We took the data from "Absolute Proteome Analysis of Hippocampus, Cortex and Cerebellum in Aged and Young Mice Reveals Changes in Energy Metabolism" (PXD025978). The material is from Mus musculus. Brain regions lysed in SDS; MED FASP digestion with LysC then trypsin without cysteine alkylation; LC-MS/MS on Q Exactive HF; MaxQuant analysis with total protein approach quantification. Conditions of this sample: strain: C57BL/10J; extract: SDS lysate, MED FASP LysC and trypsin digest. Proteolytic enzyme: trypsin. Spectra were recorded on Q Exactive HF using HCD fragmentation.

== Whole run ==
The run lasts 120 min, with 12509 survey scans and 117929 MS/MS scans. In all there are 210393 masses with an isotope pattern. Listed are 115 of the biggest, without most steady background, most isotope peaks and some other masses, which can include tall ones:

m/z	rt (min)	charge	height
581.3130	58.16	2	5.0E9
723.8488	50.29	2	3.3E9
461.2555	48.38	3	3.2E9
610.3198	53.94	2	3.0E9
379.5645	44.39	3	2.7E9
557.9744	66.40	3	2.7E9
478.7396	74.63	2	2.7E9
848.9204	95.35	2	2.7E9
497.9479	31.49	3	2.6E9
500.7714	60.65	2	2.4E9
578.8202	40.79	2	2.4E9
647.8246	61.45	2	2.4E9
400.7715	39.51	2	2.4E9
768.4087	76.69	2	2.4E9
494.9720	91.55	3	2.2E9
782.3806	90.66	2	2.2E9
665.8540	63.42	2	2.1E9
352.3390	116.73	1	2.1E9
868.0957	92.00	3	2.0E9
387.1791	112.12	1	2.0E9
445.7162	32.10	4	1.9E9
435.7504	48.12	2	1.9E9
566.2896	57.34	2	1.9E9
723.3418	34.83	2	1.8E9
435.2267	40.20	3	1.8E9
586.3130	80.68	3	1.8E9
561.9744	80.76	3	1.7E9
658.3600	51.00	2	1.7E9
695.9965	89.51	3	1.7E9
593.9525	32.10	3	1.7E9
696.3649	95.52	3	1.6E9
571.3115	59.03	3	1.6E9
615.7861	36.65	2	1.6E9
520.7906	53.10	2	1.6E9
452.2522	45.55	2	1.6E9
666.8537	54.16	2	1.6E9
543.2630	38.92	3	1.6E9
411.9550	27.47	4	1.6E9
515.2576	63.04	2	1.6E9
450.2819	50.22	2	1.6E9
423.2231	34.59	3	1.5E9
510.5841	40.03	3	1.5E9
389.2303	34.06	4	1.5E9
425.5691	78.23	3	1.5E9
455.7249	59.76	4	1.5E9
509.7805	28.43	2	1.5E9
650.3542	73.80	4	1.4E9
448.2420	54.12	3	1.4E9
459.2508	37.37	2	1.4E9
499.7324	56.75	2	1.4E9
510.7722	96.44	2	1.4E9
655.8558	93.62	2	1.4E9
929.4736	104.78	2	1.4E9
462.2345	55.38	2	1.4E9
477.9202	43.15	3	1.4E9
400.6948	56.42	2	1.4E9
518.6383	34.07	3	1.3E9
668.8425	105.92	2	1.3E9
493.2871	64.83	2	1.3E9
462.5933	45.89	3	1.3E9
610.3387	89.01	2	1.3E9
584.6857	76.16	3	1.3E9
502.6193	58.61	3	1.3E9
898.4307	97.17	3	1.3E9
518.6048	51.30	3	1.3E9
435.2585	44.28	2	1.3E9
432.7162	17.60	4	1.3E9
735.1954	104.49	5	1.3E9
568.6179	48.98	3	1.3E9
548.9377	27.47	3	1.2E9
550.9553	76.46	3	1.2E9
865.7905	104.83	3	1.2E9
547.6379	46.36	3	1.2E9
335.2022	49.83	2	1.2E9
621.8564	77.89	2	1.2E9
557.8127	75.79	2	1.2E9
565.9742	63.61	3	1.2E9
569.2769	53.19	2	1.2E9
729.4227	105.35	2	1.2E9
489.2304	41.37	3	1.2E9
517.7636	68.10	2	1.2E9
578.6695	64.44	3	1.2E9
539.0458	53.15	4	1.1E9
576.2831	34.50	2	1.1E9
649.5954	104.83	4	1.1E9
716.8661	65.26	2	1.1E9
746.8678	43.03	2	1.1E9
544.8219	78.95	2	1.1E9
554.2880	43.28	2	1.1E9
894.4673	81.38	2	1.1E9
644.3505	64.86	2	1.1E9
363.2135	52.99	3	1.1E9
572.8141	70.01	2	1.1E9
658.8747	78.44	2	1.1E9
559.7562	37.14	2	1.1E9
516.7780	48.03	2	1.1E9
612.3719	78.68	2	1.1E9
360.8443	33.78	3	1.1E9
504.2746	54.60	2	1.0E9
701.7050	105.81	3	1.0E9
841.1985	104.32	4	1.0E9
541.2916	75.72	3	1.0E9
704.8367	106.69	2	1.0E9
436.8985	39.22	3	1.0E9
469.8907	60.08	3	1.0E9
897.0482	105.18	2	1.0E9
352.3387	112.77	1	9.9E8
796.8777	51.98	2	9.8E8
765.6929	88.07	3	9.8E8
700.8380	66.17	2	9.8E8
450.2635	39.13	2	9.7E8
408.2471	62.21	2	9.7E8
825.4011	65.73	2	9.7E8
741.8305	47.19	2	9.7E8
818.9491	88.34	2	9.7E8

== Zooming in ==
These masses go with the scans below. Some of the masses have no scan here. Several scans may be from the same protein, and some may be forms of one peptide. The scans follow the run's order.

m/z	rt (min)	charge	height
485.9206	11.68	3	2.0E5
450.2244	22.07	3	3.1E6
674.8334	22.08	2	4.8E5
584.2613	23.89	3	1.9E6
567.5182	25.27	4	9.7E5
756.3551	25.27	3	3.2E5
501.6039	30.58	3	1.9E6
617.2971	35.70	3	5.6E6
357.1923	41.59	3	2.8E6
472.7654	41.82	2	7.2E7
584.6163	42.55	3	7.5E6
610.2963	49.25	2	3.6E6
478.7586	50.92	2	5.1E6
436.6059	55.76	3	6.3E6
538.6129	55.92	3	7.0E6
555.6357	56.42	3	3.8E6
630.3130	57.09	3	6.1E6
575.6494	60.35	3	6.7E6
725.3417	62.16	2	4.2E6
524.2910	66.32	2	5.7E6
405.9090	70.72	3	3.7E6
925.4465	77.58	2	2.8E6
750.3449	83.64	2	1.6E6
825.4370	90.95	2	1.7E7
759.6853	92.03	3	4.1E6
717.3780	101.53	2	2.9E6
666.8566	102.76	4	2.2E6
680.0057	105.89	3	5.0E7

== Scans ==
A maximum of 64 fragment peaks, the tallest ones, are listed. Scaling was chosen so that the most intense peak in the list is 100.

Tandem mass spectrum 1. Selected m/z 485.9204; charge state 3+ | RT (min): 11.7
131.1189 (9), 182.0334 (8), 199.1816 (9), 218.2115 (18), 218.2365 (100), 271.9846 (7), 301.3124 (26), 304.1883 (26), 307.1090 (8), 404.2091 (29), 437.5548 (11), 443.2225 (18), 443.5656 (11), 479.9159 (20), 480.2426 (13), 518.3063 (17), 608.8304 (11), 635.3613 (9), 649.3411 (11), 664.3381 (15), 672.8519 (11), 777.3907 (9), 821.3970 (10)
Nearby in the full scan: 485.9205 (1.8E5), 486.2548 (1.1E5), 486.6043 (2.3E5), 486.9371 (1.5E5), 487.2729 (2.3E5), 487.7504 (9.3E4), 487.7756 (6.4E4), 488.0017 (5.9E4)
Fragment ions:
518.3063: y(4)
649.3411: y(5) +M
821.3970: y(7) +GD
635.3613: b(5)
404.2091: b(7)++ +GD
199.1816: a(2)
479.9159: precursor-H2O+++
480.2426: precursor-NH3+++
Potential peptides:
  IIRDHGDMTNRK, moderate, 80%
Source protein: Pre-mRNA-processing-splicing factor 8 (Prpf8, Q99PV0), if the peptide is right

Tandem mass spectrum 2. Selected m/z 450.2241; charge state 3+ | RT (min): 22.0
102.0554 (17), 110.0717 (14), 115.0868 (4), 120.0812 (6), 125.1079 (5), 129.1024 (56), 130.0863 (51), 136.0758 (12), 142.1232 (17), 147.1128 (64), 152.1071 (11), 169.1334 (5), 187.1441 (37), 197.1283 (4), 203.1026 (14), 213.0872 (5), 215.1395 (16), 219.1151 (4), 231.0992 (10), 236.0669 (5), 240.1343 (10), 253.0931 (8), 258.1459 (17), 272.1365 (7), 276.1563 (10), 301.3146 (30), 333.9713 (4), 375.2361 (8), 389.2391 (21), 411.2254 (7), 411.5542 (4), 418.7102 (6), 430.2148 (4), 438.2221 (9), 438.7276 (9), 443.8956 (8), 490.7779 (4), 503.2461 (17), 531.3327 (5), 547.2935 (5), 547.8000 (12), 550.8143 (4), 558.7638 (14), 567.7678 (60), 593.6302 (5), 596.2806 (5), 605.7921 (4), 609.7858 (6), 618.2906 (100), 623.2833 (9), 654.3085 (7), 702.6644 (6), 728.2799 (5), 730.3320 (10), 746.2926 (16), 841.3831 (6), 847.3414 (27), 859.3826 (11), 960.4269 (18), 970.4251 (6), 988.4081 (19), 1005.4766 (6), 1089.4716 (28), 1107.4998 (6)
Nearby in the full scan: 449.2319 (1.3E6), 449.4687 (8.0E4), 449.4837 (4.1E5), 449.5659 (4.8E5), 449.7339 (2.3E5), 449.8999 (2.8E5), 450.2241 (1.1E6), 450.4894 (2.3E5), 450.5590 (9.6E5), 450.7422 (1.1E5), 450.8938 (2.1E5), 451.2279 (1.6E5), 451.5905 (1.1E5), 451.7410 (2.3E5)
Fragment ions:
147.1128: y(1) +K
276.1563: y(2) +E
389.2391: y(3) +L
438.7276: y(7)++
1005.4766: y(8) +E
503.2461: y(8)++
567.7678: y(9)++ +E
618.2906: y(10)++ +T
215.1395: b(2) +LT
960.4269: b(8)
129.1024: y(1)-H2O
130.0863: y(1)-NH3
258.1459: y(2)-H2O
430.2148: y(7)-NH3++
558.7638: y(9)-H2O++
197.1283: b(2)-H2O
187.1441: a(2)
203.1026: TE-CO internal
213.0872: TE-H2O internal
231.0992: TE internal
102.0554: immonium E
Potential peptides:
  LTEEERSDLEK, very high, 99%
Source protein: Dystonin (Dst, Q91ZU6)

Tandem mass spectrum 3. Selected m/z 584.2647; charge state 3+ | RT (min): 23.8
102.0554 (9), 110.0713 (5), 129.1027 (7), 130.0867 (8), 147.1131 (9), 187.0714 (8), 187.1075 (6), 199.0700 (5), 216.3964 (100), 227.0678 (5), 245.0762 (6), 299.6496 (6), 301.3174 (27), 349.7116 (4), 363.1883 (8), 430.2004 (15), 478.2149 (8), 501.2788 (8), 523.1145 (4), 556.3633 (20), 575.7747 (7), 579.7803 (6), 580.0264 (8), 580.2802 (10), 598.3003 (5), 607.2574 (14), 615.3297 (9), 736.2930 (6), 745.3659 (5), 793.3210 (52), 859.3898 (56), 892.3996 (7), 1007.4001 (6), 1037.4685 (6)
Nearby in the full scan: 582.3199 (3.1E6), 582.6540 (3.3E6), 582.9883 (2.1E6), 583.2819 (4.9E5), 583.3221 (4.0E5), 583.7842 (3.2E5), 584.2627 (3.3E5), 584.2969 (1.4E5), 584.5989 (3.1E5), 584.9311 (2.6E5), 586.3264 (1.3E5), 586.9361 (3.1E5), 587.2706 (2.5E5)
Fragment ions:
147.1131: y(1) +K
363.1883: y(3) +SE
478.2149: y(4) +D
607.2574: y(5) +E
736.2930: y(6) +E
793.3210: y(7) +G
892.3996: y(8) +V
501.2788: b(5)
615.3297: b(6) +N
859.3898: b(8) +ED
430.2004: b(8)++
129.1027: y(1)-H2O
130.0867: y(1)-NH3
598.3003: b(6)-NH3
299.6496: b(6)-NH3++
187.0714: GE internal
227.0678: ED-H2O internal
245.0762: ED internal
102.0554: immonium E
Potential peptides:
  SGRSLNEDVGEEDSEK, very high, 99%
Source protein: Regulator of G-protein signaling 12 (Rgs12, Q8CGE9)

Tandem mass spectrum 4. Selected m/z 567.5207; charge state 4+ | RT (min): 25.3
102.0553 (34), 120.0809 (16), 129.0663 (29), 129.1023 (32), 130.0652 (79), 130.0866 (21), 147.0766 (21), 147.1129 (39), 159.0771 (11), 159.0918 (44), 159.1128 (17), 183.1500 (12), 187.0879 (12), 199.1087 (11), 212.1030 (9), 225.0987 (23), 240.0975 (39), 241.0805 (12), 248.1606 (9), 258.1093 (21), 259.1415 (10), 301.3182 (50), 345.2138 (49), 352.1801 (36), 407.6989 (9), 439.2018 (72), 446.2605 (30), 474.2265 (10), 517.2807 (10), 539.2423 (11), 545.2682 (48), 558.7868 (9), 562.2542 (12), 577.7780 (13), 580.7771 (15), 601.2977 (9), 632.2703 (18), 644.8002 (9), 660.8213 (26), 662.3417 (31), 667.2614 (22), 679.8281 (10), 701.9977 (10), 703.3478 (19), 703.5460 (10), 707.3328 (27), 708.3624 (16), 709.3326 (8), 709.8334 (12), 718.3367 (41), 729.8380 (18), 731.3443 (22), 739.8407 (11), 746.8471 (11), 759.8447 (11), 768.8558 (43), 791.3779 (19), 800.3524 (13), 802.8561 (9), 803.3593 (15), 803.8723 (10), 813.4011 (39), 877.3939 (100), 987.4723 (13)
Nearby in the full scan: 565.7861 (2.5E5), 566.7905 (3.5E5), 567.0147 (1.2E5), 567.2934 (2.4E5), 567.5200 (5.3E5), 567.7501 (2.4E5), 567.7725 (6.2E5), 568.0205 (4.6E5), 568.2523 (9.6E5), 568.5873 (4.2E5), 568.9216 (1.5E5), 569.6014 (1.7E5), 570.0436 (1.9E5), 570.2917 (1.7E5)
Fragment ions:
147.1129: y(1) +K
248.1606: y(2) +T
345.2138: y(3) +P
446.2605: y(4) +T
662.3417: y(6) +SE
791.3779: y(7) +E
660.8213: y(12)++
718.3367: y(13)++ +D
768.8558: y(14)++ +T
474.2265: b(4)
545.2682: b(5) +A
731.3443: b(6) +W
580.7771: b(10)++
644.8002: b(11)++ +Q
803.3593: b(14)++ +STE
129.1023: y(1)-H2O
130.0866: y(1)-NH3
709.3326: y(13)-H2O++
709.8334: y(13)-NH3++
759.8447: y(14)-H2O++
407.6989: b(7)-H2O++
729.8380: b(13)-H2O++
703.3478: a(6)
102.0553: immonium E
159.0918: immonium W
Potential peptides:
  STREAWTDGRQSTESETPTK, very high, 99%
Source protein: GRB2-associated-binding protein 1 (Gab1, Q9QYY0)

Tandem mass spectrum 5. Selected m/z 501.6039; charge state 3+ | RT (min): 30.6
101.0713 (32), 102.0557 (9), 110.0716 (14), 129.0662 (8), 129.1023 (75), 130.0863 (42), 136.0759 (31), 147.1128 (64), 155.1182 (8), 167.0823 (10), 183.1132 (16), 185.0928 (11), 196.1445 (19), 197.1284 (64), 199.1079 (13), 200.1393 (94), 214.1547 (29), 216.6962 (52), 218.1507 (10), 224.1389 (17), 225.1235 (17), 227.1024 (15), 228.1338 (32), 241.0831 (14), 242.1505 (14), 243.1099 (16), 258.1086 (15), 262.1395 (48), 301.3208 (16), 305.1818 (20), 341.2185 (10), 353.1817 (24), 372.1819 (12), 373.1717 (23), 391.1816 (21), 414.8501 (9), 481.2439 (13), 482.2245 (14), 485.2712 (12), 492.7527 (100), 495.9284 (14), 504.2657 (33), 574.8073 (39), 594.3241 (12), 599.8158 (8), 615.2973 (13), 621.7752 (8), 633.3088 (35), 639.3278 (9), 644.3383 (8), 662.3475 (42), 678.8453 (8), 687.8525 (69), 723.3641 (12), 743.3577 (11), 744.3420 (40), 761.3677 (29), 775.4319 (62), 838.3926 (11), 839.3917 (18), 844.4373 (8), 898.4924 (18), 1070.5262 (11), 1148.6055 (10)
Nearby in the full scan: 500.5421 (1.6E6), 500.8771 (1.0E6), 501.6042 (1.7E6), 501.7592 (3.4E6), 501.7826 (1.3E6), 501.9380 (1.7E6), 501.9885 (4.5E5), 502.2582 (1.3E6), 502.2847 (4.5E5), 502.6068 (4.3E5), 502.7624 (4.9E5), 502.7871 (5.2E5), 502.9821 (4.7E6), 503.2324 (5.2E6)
Fragment ions:
147.1128: y(1) +K
218.1507: y(2) +A
305.1818: y(3) +S
1148.6055: y(10)
574.8073: y(10)++
639.3278: y(11)++ +E
687.8525: y(12)++ +P
599.8158: b(10)++
678.8453: b(12)++ +SA
129.1023: y(1)-H2O
130.0863: y(1)-NH3
200.1393: y(2)-H2O
662.3475: y(6)-H2O
495.9284: precursor-NH3+++
102.0557: immonium E
Potential peptides:
  KPEPNRTLFDSAK, very high, 99%
Source protein: GRB2-associated-binding protein 1 (Gab1, Q9QYY0)

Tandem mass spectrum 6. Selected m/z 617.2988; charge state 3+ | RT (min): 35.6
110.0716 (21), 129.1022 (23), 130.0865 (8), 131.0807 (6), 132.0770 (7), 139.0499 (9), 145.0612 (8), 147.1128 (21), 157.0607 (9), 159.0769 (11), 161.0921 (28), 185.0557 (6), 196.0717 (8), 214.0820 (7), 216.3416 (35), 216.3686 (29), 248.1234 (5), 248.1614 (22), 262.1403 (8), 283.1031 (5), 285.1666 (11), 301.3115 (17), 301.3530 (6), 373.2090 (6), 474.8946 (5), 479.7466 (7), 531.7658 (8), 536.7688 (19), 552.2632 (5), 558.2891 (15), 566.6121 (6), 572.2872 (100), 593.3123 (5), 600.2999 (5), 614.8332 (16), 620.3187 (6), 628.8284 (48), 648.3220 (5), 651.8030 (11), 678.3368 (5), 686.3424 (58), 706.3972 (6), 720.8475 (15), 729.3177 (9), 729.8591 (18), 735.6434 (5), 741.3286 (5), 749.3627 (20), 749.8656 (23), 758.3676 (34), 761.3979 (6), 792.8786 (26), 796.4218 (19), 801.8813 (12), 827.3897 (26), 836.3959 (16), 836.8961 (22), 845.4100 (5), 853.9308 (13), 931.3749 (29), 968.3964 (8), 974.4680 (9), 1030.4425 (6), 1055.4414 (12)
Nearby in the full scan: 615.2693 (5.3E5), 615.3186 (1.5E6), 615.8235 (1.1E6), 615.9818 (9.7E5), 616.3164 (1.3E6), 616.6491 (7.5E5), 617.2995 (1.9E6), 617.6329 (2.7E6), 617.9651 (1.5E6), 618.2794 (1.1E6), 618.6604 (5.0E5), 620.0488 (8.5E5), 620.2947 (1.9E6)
Fragment ions:
147.1128: y(1) +K
620.3187: y(5)
749.3627: y(6) +E
758.3676: b(7)
129.1022: y(1)-H2O
130.0865: y(1)-NH3
157.0607: b(2)-H2O
741.3286: b(7)-NH3
Potential peptides:
  SSLLDQNLTEEEVNMK, high, 90%
Source protein: Dystonin (Dst, Q91ZU6)

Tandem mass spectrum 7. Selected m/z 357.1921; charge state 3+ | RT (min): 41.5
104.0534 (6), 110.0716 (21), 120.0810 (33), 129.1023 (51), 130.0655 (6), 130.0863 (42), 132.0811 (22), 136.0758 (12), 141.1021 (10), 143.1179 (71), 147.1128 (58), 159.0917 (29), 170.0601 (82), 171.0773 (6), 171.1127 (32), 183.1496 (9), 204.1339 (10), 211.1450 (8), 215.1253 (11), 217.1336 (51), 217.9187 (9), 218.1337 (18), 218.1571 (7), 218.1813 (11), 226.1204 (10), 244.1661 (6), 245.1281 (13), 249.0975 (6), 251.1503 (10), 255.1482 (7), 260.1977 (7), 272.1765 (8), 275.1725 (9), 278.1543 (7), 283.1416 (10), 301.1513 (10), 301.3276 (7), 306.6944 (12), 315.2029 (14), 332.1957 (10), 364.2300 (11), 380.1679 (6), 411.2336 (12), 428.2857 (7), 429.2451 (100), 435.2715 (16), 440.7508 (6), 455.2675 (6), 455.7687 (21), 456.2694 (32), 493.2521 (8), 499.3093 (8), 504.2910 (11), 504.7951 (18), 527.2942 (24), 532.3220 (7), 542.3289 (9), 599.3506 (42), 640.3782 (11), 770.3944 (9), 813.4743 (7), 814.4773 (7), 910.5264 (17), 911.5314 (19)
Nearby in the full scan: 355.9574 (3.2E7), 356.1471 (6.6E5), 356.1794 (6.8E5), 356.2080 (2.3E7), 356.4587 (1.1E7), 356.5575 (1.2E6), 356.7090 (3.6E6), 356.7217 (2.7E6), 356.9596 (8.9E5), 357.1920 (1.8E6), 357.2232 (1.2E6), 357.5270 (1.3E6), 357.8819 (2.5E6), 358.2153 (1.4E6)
Fragment ions:
147.1128: y(1) +K
278.1543: y(2) +M
770.3944: y(6)
129.1023: y(1)-H2O
130.0863: y(1)-NH3
272.1765: a(2)
104.0534: immonium M
110.0716: immonium H
159.0917: immonium W
Potential peptides:
  WINQHLMK, high, 90%
Source protein: Dystonin (Dst, Q91ZU6)

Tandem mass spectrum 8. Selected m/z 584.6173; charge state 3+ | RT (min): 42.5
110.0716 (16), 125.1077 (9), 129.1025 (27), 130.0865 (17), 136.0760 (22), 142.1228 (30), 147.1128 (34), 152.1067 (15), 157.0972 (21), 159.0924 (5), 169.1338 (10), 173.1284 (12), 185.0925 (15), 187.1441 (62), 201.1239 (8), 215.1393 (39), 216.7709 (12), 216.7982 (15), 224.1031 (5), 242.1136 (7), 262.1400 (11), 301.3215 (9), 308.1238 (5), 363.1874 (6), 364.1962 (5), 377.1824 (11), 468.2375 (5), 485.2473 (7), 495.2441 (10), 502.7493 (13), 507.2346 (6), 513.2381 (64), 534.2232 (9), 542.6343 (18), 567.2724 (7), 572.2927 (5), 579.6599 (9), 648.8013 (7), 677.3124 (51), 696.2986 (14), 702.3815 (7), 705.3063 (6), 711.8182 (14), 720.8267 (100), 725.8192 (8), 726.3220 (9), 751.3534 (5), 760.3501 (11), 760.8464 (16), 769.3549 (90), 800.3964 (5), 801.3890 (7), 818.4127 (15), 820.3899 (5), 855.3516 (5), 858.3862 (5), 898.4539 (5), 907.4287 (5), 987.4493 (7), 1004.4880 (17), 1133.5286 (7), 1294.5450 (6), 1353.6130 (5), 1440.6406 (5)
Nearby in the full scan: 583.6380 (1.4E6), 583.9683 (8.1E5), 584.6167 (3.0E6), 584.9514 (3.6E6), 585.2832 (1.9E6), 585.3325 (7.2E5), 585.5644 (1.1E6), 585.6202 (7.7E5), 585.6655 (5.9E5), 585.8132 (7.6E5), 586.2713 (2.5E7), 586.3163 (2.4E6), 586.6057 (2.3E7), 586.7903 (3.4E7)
Fragment ions:
147.1128: y(1) +K
262.1400: y(2) +D
363.1874: y(3) +T
818.4127: y(7)
1004.4880: y(8) +W
502.7493: y(8)++
1133.5286: y(9) +E
567.2724: y(9)++
648.8013: y(10)++ +Y
1353.6130: y(11) +G
677.3124: y(11)++
1440.6406: y(12) +S
720.8267: y(12)++
769.3549: y(13)++ +P
513.2381: y(13)+++
215.1393: b(2) +LT
129.1025: y(1)-H2O
130.0865: y(1)-NH3
800.3964: y(7)-H2O
801.3890: y(7)-NH3
711.8182: y(12)-H2O++
760.3501: y(13)-H2O++
760.8464: y(13)-NH3++
187.1441: a(2)
157.0972: PS-CO internal
185.0925: PS internal
224.1031: PSG-H2O internal
242.1136: PSG internal
308.1238: SGY internal
534.2232: PSGYE internal
136.0760: immonium Y
159.0924: immonium W
Potential peptides:
  LTPSGYEWGRQNTDK, very high, 99%
Source protein: Pre-mRNA-processing-splicing factor 8 (Prpf8, Q99PV0)

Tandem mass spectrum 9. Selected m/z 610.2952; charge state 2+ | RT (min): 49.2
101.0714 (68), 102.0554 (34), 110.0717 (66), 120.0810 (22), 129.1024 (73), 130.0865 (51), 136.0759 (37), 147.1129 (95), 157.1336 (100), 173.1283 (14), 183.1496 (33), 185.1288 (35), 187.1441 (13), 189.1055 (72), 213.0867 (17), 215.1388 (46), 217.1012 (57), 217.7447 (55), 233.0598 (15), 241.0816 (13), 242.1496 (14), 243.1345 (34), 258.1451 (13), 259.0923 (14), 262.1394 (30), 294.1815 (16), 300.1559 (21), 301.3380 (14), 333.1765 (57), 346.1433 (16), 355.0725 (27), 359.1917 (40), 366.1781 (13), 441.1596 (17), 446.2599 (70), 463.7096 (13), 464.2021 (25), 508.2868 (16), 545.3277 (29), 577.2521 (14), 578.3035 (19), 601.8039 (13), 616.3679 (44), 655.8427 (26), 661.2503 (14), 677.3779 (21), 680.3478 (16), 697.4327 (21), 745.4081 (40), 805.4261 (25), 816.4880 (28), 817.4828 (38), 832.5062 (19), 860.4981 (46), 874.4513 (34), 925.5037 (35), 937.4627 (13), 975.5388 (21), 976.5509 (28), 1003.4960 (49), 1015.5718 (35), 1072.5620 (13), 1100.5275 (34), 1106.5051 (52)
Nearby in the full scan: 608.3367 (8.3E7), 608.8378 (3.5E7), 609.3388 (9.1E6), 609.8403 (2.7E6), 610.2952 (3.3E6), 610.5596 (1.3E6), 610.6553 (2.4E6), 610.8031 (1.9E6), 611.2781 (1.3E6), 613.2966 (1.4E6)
Fragment ions:
147.1129: y(1) +K
262.1394: y(2) +D
333.1765: y(3) +A
446.2599: y(4) +I
545.3277: y(5) +V
616.3679: y(6) +A
745.4081: y(7) +E
874.4513: y(8) +E
1003.4960: y(9) +E
1106.5051: y(10) +C
217.1012: b(2) +LC
346.1433: b(3) +E
129.1024: y(1)-H2O
130.0865: y(1)-NH3
189.1055: a(2)
300.1559: EAV internal
102.0554: immonium E
Potential peptides:
  LCEEEAVIADK, very high, 99%
Source protein: Dystonin (Dst, Q91ZU6)

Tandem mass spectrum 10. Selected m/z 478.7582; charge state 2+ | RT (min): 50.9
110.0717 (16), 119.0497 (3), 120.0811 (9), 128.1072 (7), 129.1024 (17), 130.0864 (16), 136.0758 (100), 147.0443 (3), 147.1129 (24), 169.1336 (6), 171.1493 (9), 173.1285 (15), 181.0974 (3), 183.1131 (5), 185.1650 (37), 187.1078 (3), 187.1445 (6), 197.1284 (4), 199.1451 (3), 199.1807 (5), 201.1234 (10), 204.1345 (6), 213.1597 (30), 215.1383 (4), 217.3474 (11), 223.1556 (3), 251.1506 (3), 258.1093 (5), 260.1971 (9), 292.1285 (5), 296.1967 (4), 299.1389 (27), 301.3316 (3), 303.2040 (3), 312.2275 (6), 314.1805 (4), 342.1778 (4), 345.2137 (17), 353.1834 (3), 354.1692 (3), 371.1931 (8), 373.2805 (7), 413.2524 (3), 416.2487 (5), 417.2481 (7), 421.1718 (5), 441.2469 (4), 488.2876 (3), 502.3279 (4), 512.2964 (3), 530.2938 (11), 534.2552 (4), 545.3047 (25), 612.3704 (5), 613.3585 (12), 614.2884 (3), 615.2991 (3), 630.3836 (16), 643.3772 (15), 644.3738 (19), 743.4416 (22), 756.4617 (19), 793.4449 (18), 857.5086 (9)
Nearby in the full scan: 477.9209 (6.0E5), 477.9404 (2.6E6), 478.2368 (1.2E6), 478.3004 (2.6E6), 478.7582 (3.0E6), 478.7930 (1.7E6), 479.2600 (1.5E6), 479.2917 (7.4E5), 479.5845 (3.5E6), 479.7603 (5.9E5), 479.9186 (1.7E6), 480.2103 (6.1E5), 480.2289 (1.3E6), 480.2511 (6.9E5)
Fragment ions:
147.1129: y(1) +K
260.1971: y(2) +L
373.2805: y(3) +L
502.3279: y(4) +E
630.3836: y(5) +Q
793.4449: y(6) +Y
129.1024: y(1)-H2O
130.0864: y(1)-NH3
612.3704: y(5)-H2O
613.3585: y(5)-NH3
299.1389: a(2)
353.1834: QEL-H2O internal
371.1931: QEL internal
421.1718: YQE internal
534.2552: YQEL internal
136.0758: immonium Y
Potential peptides:
  YYQELLK, very high, 99%
Source protein: Dystonin (Dst, Q91ZU6)
Looks chimeric with: LVVVGAGGVGK (2+), giving y(2) 204.1345, b(2) 213.1597, y(3) 303.2040, b(3) 312.2275, y(5) 417.2481, y(7) 545.3047, y(8) 644.3738, y(9) 743.4416

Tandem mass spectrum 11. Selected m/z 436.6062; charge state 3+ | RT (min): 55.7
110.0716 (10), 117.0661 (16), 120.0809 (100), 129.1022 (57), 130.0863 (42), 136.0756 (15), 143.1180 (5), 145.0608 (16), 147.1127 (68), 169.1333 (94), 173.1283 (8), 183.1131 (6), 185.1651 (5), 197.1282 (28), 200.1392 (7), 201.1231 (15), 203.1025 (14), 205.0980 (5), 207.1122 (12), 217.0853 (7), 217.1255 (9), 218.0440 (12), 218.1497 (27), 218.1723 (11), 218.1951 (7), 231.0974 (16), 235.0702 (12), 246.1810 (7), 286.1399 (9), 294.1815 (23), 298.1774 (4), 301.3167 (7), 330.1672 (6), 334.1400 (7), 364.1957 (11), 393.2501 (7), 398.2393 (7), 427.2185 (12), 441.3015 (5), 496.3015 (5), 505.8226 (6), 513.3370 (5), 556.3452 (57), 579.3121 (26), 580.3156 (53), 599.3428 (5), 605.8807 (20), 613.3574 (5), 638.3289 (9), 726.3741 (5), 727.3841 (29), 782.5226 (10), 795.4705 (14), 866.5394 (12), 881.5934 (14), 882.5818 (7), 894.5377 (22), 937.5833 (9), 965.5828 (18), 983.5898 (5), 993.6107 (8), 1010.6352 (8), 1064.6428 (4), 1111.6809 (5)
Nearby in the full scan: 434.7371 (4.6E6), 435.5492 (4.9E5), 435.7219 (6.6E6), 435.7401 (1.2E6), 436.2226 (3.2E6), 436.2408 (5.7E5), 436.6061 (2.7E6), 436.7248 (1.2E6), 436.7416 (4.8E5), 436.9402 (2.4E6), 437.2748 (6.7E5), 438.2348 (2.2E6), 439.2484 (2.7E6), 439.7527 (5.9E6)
Fragment ions:
147.1127: y(1) +K
218.1497: y(2) +A
513.3370: y(5) +PVV
782.5226: y(7) +LR
881.5934: y(8) +V
441.3015: y(8)++
1010.6352: y(9) +E
505.8226: y(9)++
1111.6809: y(10) +T
556.3452: y(10)++
605.8807: y(11)++ +V
197.1282: b(2) +PV
298.1774: b(3) +T
427.2185: b(4) +E
795.4705: b(7) +VLR
398.2393: b(7)++
496.3015: b(9)++ +PV
129.1022: y(1)-H2O
130.0863: y(1)-NH3
200.1392: y(2)-H2O
201.1231: y(2)-NH3
993.6107: y(9)-NH3
169.1333: a(2)
203.1025: TE-CO internal
231.0974: TE internal
330.1672: VTE internal
Potential peptides:
  PVTEVLRPVVAK, very high, 99%
Source protein: Regulator of G-protein signaling 12 (Rgs12, Q8CGE9)

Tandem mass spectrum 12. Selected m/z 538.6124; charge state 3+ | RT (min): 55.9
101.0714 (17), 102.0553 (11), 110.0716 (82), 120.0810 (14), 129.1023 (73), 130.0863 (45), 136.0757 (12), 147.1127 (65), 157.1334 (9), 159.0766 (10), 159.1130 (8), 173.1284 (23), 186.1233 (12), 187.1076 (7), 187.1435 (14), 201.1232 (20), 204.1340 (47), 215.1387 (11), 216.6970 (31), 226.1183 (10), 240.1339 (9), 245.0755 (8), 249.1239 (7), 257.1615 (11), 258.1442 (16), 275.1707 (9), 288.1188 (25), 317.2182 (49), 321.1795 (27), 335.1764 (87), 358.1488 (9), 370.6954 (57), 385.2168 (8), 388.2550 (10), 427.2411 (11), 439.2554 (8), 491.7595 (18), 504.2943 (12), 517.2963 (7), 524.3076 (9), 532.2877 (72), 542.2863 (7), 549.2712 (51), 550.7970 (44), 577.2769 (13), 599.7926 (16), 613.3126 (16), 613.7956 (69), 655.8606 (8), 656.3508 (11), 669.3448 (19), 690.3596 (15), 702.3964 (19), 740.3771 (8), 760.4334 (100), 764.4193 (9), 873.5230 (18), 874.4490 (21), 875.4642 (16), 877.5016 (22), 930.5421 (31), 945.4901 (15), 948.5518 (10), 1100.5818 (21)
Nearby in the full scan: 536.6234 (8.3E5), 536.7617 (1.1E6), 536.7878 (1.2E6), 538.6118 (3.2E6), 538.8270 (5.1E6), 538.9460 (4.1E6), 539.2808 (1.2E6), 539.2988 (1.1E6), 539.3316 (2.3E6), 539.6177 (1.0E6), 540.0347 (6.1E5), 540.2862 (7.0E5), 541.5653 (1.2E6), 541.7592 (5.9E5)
Fragment ions:
147.1127: y(1) +K
275.1707: y(2) +Q
388.2550: y(3) +L
517.2963: y(4) +E
874.4490: y(7) +LED
945.4901: y(8) +A
385.2168: b(3) +REV
532.2877: b(4) +F
669.3448: b(5) +H
335.1764: b(5)++
740.3771: b(6) +A
370.6954: b(6)++
427.2411: b(7)++ +L
491.7595: b(8)++ +E
549.2712: b(9)++ +D
613.7956: b(10)++ +E
129.1023: y(1)-H2O
130.0863: y(1)-NH3
257.1615: y(2)-H2O
258.1442: y(2)-NH3
504.2943: a(4)
245.0755: ED internal
101.0714: immonium Q
102.0553: immonium E
110.0716: immonium H
120.0810: immonium F
Potential peptides:
  REVFHALEDELQK, very high, 99%
Source protein: Dystonin (Dst, Q91ZU6)

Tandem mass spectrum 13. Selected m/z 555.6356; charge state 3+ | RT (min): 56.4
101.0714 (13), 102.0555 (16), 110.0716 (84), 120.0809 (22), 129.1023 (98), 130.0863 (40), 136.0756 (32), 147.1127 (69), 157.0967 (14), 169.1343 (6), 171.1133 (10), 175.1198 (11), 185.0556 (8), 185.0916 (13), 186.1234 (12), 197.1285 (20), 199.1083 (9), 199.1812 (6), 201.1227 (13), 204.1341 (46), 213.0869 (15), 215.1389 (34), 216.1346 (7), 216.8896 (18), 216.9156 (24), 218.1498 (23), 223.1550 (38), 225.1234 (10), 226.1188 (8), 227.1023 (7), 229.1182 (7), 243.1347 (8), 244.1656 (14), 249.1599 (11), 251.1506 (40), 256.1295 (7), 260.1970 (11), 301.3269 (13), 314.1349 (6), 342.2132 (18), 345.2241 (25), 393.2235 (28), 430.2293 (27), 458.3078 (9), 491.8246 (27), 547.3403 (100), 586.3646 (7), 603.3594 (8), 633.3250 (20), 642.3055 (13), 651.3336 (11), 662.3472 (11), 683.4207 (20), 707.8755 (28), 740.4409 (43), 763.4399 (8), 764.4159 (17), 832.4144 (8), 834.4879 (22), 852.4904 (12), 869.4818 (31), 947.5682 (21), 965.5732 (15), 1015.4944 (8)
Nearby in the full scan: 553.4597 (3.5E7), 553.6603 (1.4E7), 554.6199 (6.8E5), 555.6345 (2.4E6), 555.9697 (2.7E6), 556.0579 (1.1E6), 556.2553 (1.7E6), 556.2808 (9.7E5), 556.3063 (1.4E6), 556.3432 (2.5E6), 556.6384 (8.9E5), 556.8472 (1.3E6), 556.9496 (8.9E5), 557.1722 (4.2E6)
Fragment ions:
147.1127: y(1) +K
204.1341: y(2) +G
651.3336: y(11)++
707.8755: y(12)++ +I
764.4159: y(13)++ +L
251.1506: b(2) +HL
633.3250: b(10)++
129.1023: y(1)-H2O
130.0863: y(1)-NH3
186.1234: y(2)-H2O
223.1550: a(2)
256.1295: TGP internal
110.0716: immonium H
120.0809: immonium F
136.0756: immonium Y
Potential peptides:
  HLIYYRFNTGPVGK, high, 90%
Source protein: Pre-mRNA-processing-splicing factor 8 (Prpf8, Q99PV0)

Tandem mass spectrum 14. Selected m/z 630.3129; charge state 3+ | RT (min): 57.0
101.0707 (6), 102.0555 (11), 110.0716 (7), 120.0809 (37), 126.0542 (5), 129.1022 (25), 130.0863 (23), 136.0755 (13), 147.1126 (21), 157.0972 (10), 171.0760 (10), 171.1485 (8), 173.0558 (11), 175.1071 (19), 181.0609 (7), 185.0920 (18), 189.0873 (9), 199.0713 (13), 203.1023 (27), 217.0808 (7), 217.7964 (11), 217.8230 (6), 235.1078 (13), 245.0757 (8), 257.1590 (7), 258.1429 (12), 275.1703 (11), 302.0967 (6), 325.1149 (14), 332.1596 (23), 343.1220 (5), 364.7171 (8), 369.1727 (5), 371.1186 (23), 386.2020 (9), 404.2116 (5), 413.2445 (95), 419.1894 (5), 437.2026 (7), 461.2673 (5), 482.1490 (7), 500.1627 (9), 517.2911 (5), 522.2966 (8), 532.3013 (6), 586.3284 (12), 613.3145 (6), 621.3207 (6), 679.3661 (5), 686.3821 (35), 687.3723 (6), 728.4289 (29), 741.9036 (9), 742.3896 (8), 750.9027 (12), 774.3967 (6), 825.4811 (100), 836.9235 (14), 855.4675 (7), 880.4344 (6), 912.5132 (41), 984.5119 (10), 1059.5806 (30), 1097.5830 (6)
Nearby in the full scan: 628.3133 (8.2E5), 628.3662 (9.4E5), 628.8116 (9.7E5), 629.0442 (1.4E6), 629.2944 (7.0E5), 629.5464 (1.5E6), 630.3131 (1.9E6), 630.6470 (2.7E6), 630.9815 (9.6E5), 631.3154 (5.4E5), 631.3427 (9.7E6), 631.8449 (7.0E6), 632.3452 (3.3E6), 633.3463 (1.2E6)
Fragment ions:
147.1126: y(1) +K
275.1703: y(2) +Q
404.2116: y(3) +E
517.2911: y(4) +I
522.2966: y(9)++
586.3284: y(10)++ +Q
686.3821: y(12)++ +LS
750.9027: y(13)++ +E
836.9235: y(15)++ +GD
880.4344: y(16)++ +S
217.0808: b(2) +ES
129.1022: y(1)-H2O
130.0863: y(1)-NH3
257.1590: y(2)-H2O
258.1429: y(2)-NH3
386.2020: y(3)-H2O
621.3207: y(11)-NH3++
741.9036: y(13)-H2O++
742.3896: y(13)-NH3++
199.0713: b(2)-H2O
371.1186: b(4)-H2O
500.1627: b(5)-H2O
102.0555: a(1)
189.0873: a(2)
302.0967: GDE internal
101.0707: immonium Q
Potential peptides:
  ESGDELSQADRALIEQK, very high, 99%
Source protein: Dystonin (Dst, Q91ZU6)

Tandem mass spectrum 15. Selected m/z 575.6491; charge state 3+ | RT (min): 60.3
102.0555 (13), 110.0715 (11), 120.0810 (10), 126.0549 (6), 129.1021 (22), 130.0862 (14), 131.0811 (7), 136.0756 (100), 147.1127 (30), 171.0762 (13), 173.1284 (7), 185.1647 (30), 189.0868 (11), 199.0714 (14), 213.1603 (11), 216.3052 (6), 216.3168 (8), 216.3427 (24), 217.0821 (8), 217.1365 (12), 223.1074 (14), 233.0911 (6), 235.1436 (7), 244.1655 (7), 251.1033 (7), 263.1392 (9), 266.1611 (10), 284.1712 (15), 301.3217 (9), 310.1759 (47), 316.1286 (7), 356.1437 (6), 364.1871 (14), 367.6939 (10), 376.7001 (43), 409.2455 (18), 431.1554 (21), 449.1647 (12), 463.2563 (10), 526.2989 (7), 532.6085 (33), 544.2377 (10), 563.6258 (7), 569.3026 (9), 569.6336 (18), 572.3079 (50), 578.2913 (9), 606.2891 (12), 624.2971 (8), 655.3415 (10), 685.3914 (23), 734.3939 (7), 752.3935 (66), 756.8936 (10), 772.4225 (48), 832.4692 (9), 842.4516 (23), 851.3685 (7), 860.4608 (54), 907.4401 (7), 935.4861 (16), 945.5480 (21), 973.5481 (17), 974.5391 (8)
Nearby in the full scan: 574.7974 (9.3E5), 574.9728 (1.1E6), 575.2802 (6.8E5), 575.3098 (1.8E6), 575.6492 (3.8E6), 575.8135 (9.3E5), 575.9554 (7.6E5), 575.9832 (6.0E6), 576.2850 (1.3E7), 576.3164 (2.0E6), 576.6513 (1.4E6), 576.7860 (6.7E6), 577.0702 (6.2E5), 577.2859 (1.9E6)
Fragment ions:
147.1127: y(1) +K
284.1712: y(2) +H
526.2989: y(4) +EL
655.3415: y(5) +E
752.3935: y(6) +P
376.7001: y(6)++
756.8936: y(13)++
213.1603: b(2) +LV
860.4608: b(8)
973.5481: b(9) +I
129.1021: y(1)-H2O
130.0862: y(1)-NH3
266.1611: y(2)-H2O
367.6939: y(6)-H2O++
935.4861: y(8)-NH3
842.4516: b(8)-H2O
185.1647: a(2)
832.4692: a(8)
945.5480: a(9)
356.1437: PEE internal
606.2891: PEELH internal
102.0555: immonium E
110.0715: immonium H
120.0810: immonium F
Potential peptides:
  LVFREAGSIPEELHK, very high, 99%
Source protein: Alpha-ketoglutarate-dependent dioxygenase FTO (Fto, Q8BGW1)

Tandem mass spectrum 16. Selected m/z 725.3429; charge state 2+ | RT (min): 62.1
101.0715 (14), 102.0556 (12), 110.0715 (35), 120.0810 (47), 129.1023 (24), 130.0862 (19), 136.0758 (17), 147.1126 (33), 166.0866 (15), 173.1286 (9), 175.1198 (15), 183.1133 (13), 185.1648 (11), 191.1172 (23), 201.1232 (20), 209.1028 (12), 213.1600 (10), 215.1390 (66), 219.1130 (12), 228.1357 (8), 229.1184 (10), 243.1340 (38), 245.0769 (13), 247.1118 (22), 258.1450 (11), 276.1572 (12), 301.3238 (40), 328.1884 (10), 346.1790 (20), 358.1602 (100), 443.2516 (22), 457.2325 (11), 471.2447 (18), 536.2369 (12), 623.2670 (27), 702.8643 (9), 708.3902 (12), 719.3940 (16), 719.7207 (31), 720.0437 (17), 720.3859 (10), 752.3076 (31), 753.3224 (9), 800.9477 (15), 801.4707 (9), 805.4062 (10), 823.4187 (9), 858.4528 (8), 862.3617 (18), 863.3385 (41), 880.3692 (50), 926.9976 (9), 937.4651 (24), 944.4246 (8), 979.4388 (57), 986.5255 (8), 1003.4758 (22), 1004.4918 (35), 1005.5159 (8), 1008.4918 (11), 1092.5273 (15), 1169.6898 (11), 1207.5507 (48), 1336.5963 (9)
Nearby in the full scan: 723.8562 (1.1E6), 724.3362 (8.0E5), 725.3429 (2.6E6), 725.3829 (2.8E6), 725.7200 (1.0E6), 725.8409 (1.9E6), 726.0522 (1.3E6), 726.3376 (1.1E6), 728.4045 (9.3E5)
Fragment ions:
147.1126: y(1) +K
276.1572: y(2) +E
536.2369: y(4) +ME
623.2670: y(5) +S
752.3076: y(6) +E
880.3692: y(7) +Q
979.4388: y(8) +V
1092.5273: y(9) +L
1207.5507: y(10) +D
1336.5963: y(11) +E
243.1340: b(2) +LE
358.1602: b(3) +D
471.2447: b(4) +L
129.1023: y(1)-H2O
130.0862: y(1)-NH3
258.1450: y(2)-H2O
862.3617: y(7)-H2O
863.3385: y(7)-NH3
215.1390: a(2)
443.2516: a(4)
185.1648: LV-CO internal
201.1232: DL-CO internal
213.1600: LV internal
228.1357: VQ internal
229.1184: DL internal
245.0769: ED internal
328.1884: DLV internal
101.0715: immonium Q
102.0556: immonium E
Potential peptides:
  LEDLVQESMEEK, very high, 99%
Source protein: a variant or close relative of Dystonin (Dst, Q91ZU6)

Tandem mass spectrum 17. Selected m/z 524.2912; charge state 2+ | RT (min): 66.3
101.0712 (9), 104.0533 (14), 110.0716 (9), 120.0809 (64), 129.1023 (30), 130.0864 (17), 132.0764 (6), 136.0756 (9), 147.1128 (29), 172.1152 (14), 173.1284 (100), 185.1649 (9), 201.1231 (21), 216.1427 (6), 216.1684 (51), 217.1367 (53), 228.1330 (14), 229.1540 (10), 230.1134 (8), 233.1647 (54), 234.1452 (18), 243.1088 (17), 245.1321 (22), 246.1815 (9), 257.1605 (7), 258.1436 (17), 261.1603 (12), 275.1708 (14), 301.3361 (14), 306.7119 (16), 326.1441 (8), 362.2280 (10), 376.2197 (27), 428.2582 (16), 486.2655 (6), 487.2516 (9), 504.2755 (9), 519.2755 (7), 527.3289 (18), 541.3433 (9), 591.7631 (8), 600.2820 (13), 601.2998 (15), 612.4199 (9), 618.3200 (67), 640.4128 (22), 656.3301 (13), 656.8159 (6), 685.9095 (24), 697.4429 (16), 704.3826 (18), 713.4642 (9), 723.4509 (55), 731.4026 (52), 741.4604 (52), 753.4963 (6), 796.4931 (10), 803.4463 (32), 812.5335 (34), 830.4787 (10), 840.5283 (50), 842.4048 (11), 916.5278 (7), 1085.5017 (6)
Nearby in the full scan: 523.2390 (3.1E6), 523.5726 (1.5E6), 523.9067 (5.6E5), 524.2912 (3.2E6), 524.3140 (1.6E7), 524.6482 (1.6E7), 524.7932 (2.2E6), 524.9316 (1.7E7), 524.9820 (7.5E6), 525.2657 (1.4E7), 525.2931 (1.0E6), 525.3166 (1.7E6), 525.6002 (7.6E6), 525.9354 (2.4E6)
Fragment ions:
147.1128: y(1) +K
246.1815: y(2) +V
704.3826: y(6)
803.4463: y(7) +V
916.5278: y(8) +L
245.1321: b(2) +ML
129.1023: y(1)-H2O
130.0864: y(1)-NH3
229.1540: y(2)-NH3
217.1367: a(2)
104.0533: immonium M
Potential peptides:
  MLVSEIEVK, very high, 98%
Source protein: Dystonin (Dst, Q91ZU6)

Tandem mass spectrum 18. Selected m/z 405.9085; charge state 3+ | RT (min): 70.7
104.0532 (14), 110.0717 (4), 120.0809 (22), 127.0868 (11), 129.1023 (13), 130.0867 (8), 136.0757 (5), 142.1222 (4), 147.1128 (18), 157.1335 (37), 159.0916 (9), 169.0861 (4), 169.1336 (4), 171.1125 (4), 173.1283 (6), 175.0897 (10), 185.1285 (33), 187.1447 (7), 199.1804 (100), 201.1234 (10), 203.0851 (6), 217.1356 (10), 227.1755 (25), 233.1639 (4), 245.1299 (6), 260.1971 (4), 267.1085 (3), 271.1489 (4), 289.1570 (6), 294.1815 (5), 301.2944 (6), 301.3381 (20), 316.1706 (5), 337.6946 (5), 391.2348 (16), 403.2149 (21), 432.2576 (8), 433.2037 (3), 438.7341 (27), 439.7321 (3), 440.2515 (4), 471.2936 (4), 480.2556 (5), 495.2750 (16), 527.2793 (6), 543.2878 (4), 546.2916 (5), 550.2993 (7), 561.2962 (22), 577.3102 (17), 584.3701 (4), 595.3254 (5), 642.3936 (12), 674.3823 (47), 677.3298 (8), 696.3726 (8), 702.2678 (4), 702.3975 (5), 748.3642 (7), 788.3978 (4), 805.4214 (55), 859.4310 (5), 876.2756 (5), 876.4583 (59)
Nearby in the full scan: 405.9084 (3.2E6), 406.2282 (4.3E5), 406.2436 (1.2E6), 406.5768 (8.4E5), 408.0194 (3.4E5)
Fragment ions:
147.1128: y(1) +K
432.2576: y(3) +RE
561.2962: y(4) +E
674.3823: y(5) +L
337.6946: y(5)++
805.4214: y(6) +M
403.2149: y(6)++
876.4583: y(7) +A
438.7341: y(7)++
495.2750: y(8)++ +I
227.1755: b(2) +LI
129.1023: y(1)-H2O
130.0867: y(1)-NH3
543.2878: y(4)-H2O
788.3978: y(6)-NH3
859.4310: y(7)-NH3
199.1804: a(2)
157.1335: IA-CO internal
175.0897: AM-CO internal
185.1285: IA internal
203.0851: AM internal
217.1356: ML-CO internal
245.1299: ML internal
316.1706: IAM internal
104.0532: immonium M
Potential peptides:
  LIIAMLEREK, very high, 99%
Source protein: Dystonin (Dst, Q91ZU6)

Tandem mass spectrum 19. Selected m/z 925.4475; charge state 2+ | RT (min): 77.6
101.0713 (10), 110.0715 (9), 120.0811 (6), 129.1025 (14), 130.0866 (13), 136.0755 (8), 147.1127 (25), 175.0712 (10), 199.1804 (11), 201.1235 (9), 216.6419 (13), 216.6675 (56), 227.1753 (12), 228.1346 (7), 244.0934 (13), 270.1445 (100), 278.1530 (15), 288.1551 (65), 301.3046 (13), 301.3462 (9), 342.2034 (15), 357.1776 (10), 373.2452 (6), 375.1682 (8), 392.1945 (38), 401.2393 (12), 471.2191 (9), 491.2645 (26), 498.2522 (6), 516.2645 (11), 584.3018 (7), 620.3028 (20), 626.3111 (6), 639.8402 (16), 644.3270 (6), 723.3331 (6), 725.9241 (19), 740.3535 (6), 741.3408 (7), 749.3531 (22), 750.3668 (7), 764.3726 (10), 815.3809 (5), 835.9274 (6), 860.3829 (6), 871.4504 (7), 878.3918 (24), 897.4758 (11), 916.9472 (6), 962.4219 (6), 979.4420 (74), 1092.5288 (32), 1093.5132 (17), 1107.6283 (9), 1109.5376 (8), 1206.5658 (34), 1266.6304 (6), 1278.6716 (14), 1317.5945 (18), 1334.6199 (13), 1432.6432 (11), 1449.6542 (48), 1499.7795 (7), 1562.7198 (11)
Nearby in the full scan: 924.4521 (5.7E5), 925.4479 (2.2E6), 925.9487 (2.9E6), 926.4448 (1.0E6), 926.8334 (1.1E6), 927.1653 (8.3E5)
Fragment ions:
147.1127: y(1) +K
278.1530: y(2) +M
392.1945: y(3) +N
491.2645: y(4) +V
620.3028: y(5) +E
749.3531: y(6) +E
878.3918: y(7) +E
979.4420: y(8) +T
1092.5288: y(9) +L
1206.5658: y(10) +N
1334.6199: y(11) +Q
1449.6542: y(12) +D
1562.7198: y(13) +L
175.0712: b(2) +SS
288.1551: b(3) +L
401.2393: b(4) +L
516.2645: b(5) +D
644.3270: b(6) +Q
871.4504: b(8) +NL
129.1025: y(1)-H2O
130.0866: y(1)-NH3
375.1682: y(3)-NH3
860.3829: y(7)-H2O
962.4219: y(8)-NH3
1317.5945: y(11)-NH3
1432.6432: y(12)-NH3
270.1445: b(3)-H2O
498.2522: b(5)-H2O
626.3111: b(6)-H2O
740.3535: b(7)-H2O
741.3408: b(7)-NH3
373.2452: a(4)
199.1804: LL-CO internal
201.1235: SL internal
227.1753: LL internal
228.1346: NL internal
244.0934: DQ internal
342.2034: LLD internal
357.1776: LDQ internal
471.2191: LDQN internal
101.0713: immonium Q
Potential peptides:
  SSLLDQNLTEEEVNMK, very high, 99%
Source protein: Dystonin (Dst, Q91ZU6)

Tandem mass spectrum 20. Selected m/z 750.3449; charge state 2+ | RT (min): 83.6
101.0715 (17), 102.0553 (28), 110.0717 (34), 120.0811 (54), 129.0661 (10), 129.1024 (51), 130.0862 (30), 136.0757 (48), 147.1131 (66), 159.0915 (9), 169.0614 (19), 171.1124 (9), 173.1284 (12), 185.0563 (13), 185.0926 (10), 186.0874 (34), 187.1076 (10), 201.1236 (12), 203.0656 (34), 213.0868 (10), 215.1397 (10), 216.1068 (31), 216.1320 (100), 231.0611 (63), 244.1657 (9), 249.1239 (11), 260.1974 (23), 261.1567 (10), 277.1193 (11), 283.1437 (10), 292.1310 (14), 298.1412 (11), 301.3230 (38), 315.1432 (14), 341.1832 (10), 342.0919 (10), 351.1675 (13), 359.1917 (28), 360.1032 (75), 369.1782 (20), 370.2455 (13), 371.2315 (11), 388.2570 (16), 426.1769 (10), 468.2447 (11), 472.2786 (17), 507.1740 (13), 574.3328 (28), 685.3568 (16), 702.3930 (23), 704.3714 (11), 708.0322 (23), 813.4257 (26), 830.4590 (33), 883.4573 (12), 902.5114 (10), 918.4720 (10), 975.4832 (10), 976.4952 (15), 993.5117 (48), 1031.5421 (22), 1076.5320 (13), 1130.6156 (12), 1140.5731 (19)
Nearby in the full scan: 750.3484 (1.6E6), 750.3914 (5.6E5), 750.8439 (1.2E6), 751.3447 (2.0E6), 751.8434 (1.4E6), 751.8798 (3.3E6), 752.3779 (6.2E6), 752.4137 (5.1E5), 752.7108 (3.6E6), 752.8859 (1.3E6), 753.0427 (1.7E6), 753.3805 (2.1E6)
Fragment ions:
147.1131: y(1) +K
260.1974: y(2) +L
388.2570: y(3) +Q
574.3328: y(4) +W
702.3930: y(5) +Q
830.4590: y(6) +Q
993.5117: y(7) +Y
1140.5731: y(8) +F
231.0611: b(2) +DD
360.1032: b(3) +E
507.1740: b(4) +F
129.1024: y(1)-H2O
130.0862: y(1)-NH3
370.2455: y(3)-H2O
371.2315: y(3)-NH3
685.3568: y(5)-NH3
813.4257: y(6)-NH3
976.4952: y(7)-NH3
342.0919: b(3)-H2O
203.0656: a(2)
249.1239: EF-CO internal
277.1193: EF internal
292.1310: YQ internal
315.1432: QW internal
101.0715: immonium Q
102.0553: immonium E
120.0811: immonium F
136.0757: immonium Y
159.0915: immonium W
Potential peptides:
  DDEFYQQWQLK, very high, 99%
Source protein: Alpha-ketoglutarate-dependent dioxygenase FTO (Fto, Q8BGW1)

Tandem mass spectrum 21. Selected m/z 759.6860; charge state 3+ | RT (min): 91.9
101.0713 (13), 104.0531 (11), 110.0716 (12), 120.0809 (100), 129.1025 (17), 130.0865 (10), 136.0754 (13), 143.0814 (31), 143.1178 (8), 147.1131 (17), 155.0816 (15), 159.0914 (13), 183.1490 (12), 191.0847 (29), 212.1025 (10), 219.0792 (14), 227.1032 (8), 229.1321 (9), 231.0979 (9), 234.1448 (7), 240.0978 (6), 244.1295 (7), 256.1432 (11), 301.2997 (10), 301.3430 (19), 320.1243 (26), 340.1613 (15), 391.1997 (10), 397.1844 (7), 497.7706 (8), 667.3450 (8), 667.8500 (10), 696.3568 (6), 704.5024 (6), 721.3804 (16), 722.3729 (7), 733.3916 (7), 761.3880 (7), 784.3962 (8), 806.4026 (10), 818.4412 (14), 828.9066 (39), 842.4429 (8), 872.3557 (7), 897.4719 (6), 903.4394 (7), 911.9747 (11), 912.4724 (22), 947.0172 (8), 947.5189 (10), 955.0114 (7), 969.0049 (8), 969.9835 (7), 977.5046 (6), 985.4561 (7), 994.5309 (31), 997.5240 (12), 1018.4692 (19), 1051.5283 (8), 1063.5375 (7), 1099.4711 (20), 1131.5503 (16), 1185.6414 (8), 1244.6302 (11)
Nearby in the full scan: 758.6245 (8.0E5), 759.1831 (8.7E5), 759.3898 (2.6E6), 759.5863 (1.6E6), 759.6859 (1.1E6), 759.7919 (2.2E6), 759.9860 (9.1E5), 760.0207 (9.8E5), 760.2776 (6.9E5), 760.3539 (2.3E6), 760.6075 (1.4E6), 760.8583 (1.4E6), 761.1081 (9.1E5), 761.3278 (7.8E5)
Fragment ions: none
Potential peptides: no reliable match

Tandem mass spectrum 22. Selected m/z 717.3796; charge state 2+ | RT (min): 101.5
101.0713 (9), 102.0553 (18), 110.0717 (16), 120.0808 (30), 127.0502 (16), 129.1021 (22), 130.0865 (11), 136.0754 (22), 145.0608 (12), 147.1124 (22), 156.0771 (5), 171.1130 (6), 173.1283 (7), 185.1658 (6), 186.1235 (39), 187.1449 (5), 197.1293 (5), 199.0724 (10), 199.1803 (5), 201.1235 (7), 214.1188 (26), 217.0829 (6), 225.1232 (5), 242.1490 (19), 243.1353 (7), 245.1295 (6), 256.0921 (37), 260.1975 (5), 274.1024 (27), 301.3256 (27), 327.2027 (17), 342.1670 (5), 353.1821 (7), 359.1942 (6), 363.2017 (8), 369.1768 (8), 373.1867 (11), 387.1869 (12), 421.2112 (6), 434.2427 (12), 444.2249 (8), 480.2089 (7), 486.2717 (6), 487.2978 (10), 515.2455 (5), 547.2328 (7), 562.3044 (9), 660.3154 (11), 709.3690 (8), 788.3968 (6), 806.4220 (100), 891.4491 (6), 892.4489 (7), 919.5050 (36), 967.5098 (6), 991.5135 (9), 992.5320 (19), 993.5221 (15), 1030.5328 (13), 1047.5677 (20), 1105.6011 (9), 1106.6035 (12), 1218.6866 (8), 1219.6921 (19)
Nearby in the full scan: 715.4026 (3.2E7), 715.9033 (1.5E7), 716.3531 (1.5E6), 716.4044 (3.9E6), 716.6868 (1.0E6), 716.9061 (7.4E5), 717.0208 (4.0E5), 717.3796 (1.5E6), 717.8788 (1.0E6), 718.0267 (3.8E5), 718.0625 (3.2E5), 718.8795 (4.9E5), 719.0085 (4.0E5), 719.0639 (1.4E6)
Fragment ions:
147.1124: y(1) +K
260.1975: y(2) +L
363.2017: y(3) +C
434.2427: y(4) +A
562.3044: y(5) +Q
709.3690: y(6) +F
806.4220: y(7) +P
919.5050: y(8) +L
1047.5677: y(9) +Q
145.0608: b(2) +GS
274.1024: b(3) +E
387.1869: b(4) +L
515.2455: b(5) +Q
129.1021: y(1)-H2O
130.0865: y(1)-NH3
1030.5328: y(9)-NH3
127.0502: b(2)-H2O
256.0921: b(3)-H2O
369.1768: b(4)-H2O
359.1942: a(4)
199.0724: SE-H2O internal
217.0829: SE internal
225.1232: EL-H2O internal
242.1490: LQ internal
243.1353: EL internal
245.1295: PF internal
373.1867: PFQ internal
444.2249: PFQA internal
486.2717: QLPF internal
547.2328: PFQAC internal
660.3154: PFQACL internal
101.0713: immonium Q
102.0553: immonium E
120.0808: immonium F
Potential peptides:
  GSELQLPFQACLK, very high, 99%
Source protein: Pre-mRNA-processing-splicing factor 8 (Prpf8, Q99PV0)

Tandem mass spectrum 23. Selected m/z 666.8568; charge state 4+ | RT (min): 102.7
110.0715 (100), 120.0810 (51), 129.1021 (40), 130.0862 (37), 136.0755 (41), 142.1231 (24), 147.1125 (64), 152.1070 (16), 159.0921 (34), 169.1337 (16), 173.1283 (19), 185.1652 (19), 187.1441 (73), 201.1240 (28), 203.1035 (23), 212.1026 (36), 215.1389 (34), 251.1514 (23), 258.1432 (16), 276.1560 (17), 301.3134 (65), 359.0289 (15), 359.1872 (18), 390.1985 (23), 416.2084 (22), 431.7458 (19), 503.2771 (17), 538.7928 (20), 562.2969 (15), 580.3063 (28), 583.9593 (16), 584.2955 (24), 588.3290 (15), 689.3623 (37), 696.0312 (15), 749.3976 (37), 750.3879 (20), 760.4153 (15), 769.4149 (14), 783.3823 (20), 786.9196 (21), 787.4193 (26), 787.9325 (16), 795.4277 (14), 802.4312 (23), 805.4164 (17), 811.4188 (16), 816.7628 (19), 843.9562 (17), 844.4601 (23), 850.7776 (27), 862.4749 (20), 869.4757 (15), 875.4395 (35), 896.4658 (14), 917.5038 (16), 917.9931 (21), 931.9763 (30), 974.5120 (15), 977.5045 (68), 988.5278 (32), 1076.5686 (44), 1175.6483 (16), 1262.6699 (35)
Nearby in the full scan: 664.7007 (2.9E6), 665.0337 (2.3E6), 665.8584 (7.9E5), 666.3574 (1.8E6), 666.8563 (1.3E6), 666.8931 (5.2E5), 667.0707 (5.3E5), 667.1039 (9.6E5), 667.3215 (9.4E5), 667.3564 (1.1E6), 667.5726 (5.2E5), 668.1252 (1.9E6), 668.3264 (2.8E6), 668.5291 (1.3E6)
Fragment ions:
147.1125: y(1) +K
276.1560: y(2) +E
390.1985: y(3) +N
503.2771: y(4) +L
689.3623: y(5) +W
802.4312: y(6) +I
843.9562: y(14)++
917.5038: y(15)++ +F
974.5120: y(16)++ +N
805.4164: y(20)+++
251.1514: b(2) +HL
580.3063: b(5) +DTL
359.1872: b(6)++ +H
416.2084: b(7)++ +N
875.4395: b(15)++
583.9593: b(15)+++
931.9763: b(16)++ +L
988.5278: b(17)++ +I
129.1021: y(1)-H2O
130.0862: y(1)-NH3
258.1432: y(2)-H2O
562.2969: b(5)-H2O
173.1283: VT-CO internal
187.1441: TL-CO internal
201.1240: VT internal
215.1389: TL internal
110.0715: immonium H
120.0810: immonium F
159.0921: immonium W
584.2955: b(15)+++ 13C
844.4601: y(14)++ 13C
Potential peptides:
  HLDTLHNFVTRATNELIWLNEK, high, 90%
Source protein: Dystonin (Dst, Q91ZU6)

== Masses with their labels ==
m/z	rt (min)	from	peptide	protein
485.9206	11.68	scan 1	IIRDHGDMTNRK (uncertain)	Prpf8, if the peptide is right
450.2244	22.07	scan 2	LTEEERSDLEK	Dst
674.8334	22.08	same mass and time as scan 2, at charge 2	LTEEERSDLEK	Dst
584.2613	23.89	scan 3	SGRSLNEDVGEEDSEK	Rgs12
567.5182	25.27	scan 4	STREAWTDGRQSTESETPTK	Gab1
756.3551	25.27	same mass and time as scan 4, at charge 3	STREAWTDGRQSTESETPTK	Gab1
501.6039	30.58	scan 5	KPEPNRTLFDSAK	Gab1
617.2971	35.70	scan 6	SSLLDQNLTEEEVNMK	Dst
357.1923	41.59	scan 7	WINQHLMK	Dst
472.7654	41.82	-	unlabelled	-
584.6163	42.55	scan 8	LTPSGYEWGRQNTDK	Prpf8
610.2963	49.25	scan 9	LCEEEAVIADK	Dst
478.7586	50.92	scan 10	YYQELLK	Dst
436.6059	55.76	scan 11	PVTEVLRPVVAK	Rgs12
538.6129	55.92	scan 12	REVFHALEDELQK	Dst
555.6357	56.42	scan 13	HLIYYRFNTGPVGK	Prpf8
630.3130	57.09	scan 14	ESGDELSQADRALIEQK	Dst
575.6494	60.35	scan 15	LVFREAGSIPEELHK	Fto
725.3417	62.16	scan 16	LEDLVQESMEEK	a variant or close relative of Dst
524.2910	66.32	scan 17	MLVSEIEVK	Dst
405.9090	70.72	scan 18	LIIAMLEREK	Dst
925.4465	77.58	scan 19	SSLLDQNLTEEEVNMK	Dst
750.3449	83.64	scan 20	DDEFYQQWQLK	Fto
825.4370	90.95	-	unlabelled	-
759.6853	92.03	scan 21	unlabelled	-
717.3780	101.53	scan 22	GSELQLPFQACLK	Prpf8
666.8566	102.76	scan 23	HLDTLHNFVTRATNELIWLNEK	Dst
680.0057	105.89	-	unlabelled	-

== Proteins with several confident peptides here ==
- Scans 2, 6, 7, 9, 10, 12, 14, 16, 17, 18, 19 and 23: 11 peptides of Dystonin (Dst, Q91ZU6) or of its close relatives.
- Scans 3 and 11: 2 peptides of Regulator of G-protein signaling 12 (Rgs12, Q8CGE9). These scans cover residues 876-891 and 1055-1066 of its 1381 residues.
- Scans 4 and 5: 2 peptides of GRB2-associated-binding protein 1 (Gab1, Q9QYY0). These scans cover residues 193-205 and 673-692 of its 695 residues.
- Scans 8, 13 and 22: 3 peptides of Pre-mRNA-processing-splicing factor 8 (Prpf8, Q99PV0). These scans cover residues 610-623, 1886-1898 and 2230-2244 of its 2335 residues. Scan 1 may belong here too.
- Scans 15 and 20: 2 peptides of Alpha-ketoglutarate-dependent dioxygenase FTO (Fto, Q8BGW1). These scans cover residues 35-45 and 49-63 of its 502 residues.